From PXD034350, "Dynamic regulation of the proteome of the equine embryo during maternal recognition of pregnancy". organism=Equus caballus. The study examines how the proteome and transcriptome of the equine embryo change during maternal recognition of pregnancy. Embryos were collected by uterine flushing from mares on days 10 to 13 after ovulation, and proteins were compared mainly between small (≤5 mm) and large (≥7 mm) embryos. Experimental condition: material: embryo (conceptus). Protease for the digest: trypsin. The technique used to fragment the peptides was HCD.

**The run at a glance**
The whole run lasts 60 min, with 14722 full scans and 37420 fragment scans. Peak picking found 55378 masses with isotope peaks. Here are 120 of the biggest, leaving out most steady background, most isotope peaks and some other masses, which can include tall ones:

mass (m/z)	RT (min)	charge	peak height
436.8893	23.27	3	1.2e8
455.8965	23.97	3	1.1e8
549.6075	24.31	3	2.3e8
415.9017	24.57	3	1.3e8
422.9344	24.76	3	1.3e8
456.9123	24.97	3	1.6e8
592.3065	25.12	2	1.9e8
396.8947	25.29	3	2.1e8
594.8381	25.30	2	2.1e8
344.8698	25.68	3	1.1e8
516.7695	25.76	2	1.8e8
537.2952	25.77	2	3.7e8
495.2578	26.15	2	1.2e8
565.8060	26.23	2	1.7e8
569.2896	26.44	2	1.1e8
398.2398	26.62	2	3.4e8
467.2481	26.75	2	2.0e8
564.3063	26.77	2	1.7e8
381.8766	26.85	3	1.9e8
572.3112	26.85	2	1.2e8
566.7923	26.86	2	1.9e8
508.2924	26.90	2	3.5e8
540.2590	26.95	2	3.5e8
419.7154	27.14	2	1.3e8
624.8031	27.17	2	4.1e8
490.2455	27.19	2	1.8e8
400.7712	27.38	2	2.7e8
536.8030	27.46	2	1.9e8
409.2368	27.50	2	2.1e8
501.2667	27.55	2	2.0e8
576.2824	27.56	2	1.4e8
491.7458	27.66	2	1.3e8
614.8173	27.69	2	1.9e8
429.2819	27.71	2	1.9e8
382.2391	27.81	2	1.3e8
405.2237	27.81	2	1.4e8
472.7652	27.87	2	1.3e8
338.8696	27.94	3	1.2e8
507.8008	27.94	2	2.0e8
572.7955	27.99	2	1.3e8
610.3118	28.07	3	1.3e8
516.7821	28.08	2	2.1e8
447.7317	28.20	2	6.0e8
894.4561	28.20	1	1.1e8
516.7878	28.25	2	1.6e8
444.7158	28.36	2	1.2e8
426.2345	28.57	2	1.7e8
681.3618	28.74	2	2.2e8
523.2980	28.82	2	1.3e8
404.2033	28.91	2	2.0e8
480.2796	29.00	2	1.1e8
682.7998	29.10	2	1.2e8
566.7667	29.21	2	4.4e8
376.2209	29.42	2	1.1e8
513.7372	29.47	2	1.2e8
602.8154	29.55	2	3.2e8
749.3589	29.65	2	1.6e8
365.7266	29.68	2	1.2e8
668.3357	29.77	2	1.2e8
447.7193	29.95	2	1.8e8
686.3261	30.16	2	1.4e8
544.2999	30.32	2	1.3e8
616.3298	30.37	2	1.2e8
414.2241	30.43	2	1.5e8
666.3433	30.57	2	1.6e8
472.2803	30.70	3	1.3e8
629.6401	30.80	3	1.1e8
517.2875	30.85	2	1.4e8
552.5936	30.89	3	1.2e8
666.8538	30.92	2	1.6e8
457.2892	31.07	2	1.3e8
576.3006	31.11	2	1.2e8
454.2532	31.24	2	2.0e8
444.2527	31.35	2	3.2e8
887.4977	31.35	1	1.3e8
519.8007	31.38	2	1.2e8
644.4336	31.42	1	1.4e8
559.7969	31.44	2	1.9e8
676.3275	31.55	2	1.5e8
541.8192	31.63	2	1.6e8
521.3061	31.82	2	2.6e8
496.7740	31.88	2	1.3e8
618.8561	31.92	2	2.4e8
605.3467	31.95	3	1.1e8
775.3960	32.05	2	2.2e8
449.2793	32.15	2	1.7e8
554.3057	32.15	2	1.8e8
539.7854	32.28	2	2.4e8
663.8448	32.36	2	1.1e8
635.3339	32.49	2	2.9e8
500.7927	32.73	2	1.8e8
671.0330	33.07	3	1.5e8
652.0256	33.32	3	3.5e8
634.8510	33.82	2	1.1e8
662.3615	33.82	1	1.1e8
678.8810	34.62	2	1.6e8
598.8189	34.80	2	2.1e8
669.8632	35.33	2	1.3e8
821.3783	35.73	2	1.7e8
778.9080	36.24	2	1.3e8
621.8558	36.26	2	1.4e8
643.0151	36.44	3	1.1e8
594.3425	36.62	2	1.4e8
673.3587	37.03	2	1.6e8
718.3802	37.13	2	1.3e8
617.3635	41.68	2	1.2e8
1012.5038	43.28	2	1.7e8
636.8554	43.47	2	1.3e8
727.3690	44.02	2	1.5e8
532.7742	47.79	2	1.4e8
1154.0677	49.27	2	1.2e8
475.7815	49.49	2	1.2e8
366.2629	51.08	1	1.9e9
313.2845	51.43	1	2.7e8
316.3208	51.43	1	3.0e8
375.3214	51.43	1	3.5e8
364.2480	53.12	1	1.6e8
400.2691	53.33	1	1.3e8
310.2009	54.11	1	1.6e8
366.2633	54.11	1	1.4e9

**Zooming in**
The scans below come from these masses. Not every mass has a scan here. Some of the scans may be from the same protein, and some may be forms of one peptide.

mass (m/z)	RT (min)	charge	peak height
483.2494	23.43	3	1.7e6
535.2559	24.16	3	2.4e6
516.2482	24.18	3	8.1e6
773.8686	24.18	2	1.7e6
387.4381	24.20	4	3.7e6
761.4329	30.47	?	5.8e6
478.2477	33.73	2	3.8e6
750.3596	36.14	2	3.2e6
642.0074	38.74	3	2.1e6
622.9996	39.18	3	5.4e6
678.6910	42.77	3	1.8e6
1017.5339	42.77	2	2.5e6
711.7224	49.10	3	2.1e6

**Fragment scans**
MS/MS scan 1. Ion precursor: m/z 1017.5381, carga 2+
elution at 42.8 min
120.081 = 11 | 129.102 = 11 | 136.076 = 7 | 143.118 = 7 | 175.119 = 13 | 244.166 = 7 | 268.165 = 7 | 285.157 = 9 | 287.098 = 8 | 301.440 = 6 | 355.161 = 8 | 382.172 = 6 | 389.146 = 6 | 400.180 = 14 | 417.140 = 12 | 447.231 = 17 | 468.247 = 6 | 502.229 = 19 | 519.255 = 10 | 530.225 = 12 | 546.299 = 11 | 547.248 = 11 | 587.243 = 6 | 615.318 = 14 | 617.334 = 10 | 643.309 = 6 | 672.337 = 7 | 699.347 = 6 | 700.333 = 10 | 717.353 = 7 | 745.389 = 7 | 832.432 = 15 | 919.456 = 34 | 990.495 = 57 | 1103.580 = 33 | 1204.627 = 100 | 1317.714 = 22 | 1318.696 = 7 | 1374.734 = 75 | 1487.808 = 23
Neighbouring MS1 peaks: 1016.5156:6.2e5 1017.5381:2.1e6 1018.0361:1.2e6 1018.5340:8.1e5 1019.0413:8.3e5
Assignments:
  120.081 imm(F)
  143.118 a2
  175.119 y1
  285.157 b3
  287.098 int. GND
  382.172 b4-H2O
  400.180 b4
  447.231 y4
  519.255 a5
  530.225 b5-NH3
  546.299 y5
  547.248 b5
  617.334 y6
  643.309 b6-NH3
  699.347 b7-H2O
  700.333 b7-NH3
  717.353 b7
  745.389 y7
  832.432 y8
  919.456 y9
  990.495 y10
  1103.580 y11
  1204.627 y12
  1317.714 y13
  1374.734 y14
  1487.808 y15
Suggested sequence: LGNDFLGITLASSQAVSNAR (0.99)

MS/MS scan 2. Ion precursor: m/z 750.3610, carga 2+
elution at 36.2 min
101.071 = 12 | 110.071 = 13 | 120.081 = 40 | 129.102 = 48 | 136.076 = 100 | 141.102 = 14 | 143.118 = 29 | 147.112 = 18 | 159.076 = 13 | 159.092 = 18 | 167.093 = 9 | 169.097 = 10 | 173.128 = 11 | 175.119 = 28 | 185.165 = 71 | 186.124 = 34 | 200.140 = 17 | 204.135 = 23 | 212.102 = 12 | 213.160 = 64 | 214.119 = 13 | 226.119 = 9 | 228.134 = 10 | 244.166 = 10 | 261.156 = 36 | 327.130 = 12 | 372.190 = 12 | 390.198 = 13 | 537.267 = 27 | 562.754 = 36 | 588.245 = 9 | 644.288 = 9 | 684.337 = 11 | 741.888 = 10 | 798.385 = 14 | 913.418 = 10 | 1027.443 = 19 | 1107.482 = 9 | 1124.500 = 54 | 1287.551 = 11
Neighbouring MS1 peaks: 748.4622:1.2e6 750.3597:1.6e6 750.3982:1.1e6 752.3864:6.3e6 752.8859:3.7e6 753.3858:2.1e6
Assignments:
  120.081 imm(F)
  129.102 y1-H2O
  136.076 imm(Y)
  147.112 y1
  185.165 a2
  186.124 y2-H2O
  204.135 y2
  212.102 int. PN
  213.160 b2
  327.130 int. PND
  372.190 y3-H2O
  390.198 y3
  537.267 y4
  562.754 y9++
  588.245 int. PNDNF
  644.288 y10++
  684.337 y5
  798.385 y6
  1027.443 y8
  1107.482 y9-NH3
  1124.500 y9
  1287.551 y10
Suggested sequence: VLYPNDNFFE[+57.0215]GK (0.75)

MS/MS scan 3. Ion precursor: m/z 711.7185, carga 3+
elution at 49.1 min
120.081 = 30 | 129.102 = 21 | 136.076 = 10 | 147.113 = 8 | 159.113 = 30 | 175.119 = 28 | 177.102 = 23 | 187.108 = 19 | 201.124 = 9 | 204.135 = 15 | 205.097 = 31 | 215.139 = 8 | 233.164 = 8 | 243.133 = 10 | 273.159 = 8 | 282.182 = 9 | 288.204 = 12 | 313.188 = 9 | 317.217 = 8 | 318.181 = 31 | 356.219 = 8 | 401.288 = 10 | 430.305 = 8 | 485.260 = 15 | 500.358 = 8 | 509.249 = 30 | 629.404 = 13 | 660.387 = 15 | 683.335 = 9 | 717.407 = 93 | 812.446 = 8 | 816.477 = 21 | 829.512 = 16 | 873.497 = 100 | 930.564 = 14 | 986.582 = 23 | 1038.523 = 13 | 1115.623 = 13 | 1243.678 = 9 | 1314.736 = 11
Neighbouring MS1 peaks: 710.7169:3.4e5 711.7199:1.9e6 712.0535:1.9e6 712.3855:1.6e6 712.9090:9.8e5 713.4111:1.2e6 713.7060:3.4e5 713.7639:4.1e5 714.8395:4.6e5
Assignments:
  120.081 imm(F)
  175.119 y1
  177.102 a2
  201.124 int. SL
  205.097 b2
  215.139 int. EL-CO
  243.133 int. EL
  288.204 y2
  313.188 int. LAQ
  318.181 b3
  401.288 y3
  500.358 y4
  660.387 y5
  717.407 y6
  816.477 y7
  873.497 y8
  986.582 y9
  1115.623 y10
  1243.678 y11
Suggested sequence: GFLFGPSLAQELGVGC[+57.0215]VLIR (0.90)

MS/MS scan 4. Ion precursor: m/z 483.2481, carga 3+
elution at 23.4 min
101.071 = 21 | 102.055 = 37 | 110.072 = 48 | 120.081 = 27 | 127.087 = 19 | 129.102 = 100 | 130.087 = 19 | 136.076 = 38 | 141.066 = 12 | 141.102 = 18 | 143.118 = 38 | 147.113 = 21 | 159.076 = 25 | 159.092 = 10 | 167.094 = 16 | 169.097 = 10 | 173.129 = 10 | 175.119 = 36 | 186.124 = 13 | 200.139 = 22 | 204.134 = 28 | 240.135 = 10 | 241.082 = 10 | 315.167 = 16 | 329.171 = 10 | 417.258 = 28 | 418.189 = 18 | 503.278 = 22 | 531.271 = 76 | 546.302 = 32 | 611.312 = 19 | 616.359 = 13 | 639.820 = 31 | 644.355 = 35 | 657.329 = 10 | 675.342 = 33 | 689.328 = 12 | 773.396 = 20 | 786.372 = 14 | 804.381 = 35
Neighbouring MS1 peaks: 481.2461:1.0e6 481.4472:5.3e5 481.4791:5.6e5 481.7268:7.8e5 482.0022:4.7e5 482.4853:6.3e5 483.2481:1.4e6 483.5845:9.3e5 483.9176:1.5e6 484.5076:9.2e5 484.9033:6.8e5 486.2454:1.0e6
Assignments:
  102.055 imm(E)
  175.119 y1
  329.171 y6-H2O++
  417.258 y4
  418.189 b3
  503.278 a4
  531.271 b4
  546.302 y5
  616.359 a5
  644.355 b5
  657.329 y6-H2O
  675.342 y6
  773.396 b6
  786.372 y7-H2O
  804.381 y7
Suggested sequence: [+43.0058]-RMSLIEEEGGKR (0.70)

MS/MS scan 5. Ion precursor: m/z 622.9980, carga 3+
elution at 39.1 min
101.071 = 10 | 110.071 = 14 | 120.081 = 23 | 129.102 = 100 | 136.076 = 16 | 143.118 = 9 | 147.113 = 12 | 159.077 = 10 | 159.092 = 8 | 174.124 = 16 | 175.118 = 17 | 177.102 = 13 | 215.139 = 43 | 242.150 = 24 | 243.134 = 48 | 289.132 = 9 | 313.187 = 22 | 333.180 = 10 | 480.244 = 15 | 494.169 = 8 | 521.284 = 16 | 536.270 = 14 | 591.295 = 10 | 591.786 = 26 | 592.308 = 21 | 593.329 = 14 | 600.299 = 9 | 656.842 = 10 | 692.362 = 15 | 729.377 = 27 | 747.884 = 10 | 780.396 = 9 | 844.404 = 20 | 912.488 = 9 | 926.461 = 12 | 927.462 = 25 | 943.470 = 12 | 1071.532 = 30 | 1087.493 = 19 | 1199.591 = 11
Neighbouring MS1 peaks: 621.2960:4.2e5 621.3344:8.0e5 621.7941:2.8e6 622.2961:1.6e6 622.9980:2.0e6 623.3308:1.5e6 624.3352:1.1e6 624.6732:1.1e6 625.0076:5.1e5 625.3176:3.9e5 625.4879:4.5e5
Assignments:
  101.071 imm(Q)
  110.071 imm(H)
  120.081 imm(F)
  175.118 y1
  215.139 a2
  242.150 int. LQ
  243.134 b2
  313.187 int. LQA
  521.284 y5
  536.270 y11++
  591.295 y12-H2O++
  591.786 y12-NH3++
  600.299 y12++
  656.842 y13++
  692.362 y14++
  729.377 y7
  844.404 y8
  943.470 y9
  1071.532 y11
  1199.591 y12
Suggested sequence: LELQAIQGAVDHAAAFGR (0.99)

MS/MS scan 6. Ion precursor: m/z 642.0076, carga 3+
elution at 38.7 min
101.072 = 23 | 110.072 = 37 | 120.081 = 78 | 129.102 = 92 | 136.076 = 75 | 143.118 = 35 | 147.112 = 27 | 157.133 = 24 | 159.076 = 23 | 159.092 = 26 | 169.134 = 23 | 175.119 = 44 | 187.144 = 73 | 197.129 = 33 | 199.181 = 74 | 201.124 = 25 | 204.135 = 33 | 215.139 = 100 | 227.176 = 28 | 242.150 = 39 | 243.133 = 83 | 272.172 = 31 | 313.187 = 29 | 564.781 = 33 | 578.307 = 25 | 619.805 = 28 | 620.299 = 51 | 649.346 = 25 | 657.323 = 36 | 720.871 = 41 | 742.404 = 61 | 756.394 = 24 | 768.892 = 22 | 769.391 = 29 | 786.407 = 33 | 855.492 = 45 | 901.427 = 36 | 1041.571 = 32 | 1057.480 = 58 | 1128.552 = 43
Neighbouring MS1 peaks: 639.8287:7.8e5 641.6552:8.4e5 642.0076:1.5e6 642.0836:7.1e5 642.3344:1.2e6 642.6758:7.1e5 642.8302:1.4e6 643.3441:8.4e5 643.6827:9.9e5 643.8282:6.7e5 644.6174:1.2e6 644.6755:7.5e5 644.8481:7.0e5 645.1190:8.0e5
Assignments: no ion series assigned
Suggested sequence: no reliable match

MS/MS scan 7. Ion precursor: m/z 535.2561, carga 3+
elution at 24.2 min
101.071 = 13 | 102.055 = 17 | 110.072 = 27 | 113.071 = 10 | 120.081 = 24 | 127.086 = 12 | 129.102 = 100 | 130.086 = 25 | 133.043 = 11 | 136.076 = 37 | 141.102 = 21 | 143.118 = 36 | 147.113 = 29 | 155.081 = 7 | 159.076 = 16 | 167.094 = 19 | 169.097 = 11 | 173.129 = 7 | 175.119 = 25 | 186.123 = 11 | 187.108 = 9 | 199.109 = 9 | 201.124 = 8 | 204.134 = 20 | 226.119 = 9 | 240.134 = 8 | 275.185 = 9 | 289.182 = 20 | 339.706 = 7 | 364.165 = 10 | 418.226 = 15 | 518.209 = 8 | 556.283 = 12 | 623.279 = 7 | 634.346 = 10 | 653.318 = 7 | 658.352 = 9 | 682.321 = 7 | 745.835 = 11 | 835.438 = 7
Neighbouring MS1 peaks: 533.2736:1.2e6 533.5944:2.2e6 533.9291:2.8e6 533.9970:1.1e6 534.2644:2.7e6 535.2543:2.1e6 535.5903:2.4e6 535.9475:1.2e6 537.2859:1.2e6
Assignments:
  102.055 imm(E)
  110.072 imm(H)
  120.081 imm(F)
  129.102 y1-H2O
  130.086 y1-NH3
  133.043 imm(C(cam))
  147.113 y1
  289.182 b4++
  364.165 y3
  418.226 b6++
  556.283 b8++
  745.835 y11++
  835.438 b6
Suggested sequence: ILRH[+57.0215]EEFEEGC[+57.0215]K (0.25)

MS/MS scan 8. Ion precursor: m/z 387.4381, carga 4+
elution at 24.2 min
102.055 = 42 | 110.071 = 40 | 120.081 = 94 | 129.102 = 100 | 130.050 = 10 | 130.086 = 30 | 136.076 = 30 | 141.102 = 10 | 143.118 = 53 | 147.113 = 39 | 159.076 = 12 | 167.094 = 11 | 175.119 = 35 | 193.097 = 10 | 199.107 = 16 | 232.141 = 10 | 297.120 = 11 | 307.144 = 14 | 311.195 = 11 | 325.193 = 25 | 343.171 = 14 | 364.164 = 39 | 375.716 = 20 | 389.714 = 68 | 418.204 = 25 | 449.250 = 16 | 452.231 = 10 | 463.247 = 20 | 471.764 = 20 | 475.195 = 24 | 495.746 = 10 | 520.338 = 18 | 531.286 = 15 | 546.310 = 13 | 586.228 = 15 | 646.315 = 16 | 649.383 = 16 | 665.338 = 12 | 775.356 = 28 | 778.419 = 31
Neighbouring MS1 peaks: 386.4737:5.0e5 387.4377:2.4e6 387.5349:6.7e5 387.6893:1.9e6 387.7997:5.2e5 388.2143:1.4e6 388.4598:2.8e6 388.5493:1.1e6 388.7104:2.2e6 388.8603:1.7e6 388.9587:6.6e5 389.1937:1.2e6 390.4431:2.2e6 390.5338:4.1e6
Assignments:
  102.055 imm(E)
  110.071 imm(H)
  120.081 imm(F)
  129.102 y1-H2O
  130.086 y1-NH3
  147.113 y1
  307.144 y2
  325.193 b5++
  364.164 y3
  389.714 b6++
  463.247 b7++
  475.195 y4-H2O
  520.338 b4
  649.383 b5
  778.419 b6
Suggested sequence: ILRHEEFEEGC[+57.0215]K (0.99)

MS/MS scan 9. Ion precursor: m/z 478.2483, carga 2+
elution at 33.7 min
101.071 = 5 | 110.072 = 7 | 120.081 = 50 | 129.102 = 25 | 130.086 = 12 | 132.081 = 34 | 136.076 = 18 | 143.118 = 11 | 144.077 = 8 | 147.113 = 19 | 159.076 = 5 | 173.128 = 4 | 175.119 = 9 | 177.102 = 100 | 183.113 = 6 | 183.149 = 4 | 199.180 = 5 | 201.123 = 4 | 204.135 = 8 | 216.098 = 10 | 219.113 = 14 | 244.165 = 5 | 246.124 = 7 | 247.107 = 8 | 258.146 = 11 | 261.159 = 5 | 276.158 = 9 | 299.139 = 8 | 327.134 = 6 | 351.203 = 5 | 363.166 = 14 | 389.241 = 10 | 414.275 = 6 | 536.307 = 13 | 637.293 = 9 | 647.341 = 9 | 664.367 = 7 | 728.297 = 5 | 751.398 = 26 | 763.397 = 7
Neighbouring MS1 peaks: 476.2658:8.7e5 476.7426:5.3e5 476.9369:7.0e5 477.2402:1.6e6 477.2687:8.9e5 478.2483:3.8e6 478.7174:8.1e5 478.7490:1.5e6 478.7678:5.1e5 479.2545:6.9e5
Assignments:
  101.071 imm(Q)
  120.081 imm(F)
  129.102 y1-H2O
  130.086 y1-NH3
  147.113 y1
  177.102 a1
  216.098 int. SQ
  258.146 y2-H2O
  261.159 int. FL
  276.158 y2
  363.166 int. SQF
  389.241 y3
  536.307 y4
  647.341 y5-NH3
  664.367 y5
  751.398 y6
Suggested sequence: [+57.0215]-FSQFLEK (0.90)

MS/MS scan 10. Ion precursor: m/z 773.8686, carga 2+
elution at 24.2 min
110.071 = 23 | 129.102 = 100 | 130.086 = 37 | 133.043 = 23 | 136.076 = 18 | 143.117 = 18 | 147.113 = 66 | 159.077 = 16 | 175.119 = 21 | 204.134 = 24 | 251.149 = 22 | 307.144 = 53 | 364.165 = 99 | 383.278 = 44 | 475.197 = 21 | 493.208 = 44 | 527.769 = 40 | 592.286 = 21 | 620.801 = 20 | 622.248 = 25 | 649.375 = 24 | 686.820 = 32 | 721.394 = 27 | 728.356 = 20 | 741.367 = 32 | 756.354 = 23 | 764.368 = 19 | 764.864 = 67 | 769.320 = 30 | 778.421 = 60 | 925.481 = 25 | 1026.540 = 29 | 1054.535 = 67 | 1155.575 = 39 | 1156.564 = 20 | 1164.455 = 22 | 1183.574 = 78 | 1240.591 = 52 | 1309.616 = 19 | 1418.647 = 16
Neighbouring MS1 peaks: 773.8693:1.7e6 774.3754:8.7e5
The same neutral mass as scan 8, in a different charge state and at about the same time. Recurring here: scan 8's b5, b6, y1, y2 and y3.
Assignments:
  110.071 imm(H)
  129.102 y1-H2O
  130.086 y1-NH3
  133.043 imm(C(cam))
  147.113 y1
  307.144 y2
  364.165 y3
  383.278 b3
  475.197 y4-H2O
  493.208 y4
  527.769 b8++
  592.286 b9++
  620.801 b10++
  622.248 y5
  649.375 b5
  764.864 prec-H2O++
  769.320 y6
  778.421 b6
  925.481 b7
  1026.540 a8
  1054.535 b8
  1155.575 a9
  1164.455 y9
  1183.574 b9
  1240.591 b10
Suggested sequence: ILRHEEFEEGC[+57.0215]K (0.99)

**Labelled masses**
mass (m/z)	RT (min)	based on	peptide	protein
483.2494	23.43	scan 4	[+43.0058]-RMSLIEEEGGKR (uncertain)	PYGL, if the peptide is right
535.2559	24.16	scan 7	ILRH[+57.0215]EEFEEGC[+57.0215]K (only a guess)	GLOD4, if the peptide is right
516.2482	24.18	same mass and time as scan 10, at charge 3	ILRHEEFEEGC[+57.0215]K	GLOD4
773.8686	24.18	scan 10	ILRHEEFEEGC[+57.0215]K	GLOD4
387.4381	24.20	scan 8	ILRHEEFEEGC[+57.0215]K	GLOD4
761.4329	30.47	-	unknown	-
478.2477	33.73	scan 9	[+57.0215]-FSQFLEK	PYGL
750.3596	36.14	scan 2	VLYPNDNFFE[+57.0215]GK (uncertain)	PYGL, if the peptide is right
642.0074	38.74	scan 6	unknown	-
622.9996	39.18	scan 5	LELQAIQGAVDHAAAFGR	GLOD4
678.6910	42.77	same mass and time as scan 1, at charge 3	LGNDFLGITLASSQAVSNAR	GLOD4
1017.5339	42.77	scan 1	LGNDFLGITLASSQAVSNAR	GLOD4
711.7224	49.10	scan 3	GFLFGPSLAQELGVGC[+57.0215]VLIR	APRT

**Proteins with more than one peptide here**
- Scans 1, 5, 8 and 10: 3 peptides of Glyoxalase domain-containing protein 4 (GLOD4, K9KCF1). These scans cover residues 31-42, 82-101 and 184-201 of its 298 residues. Scan 7 may belong here too.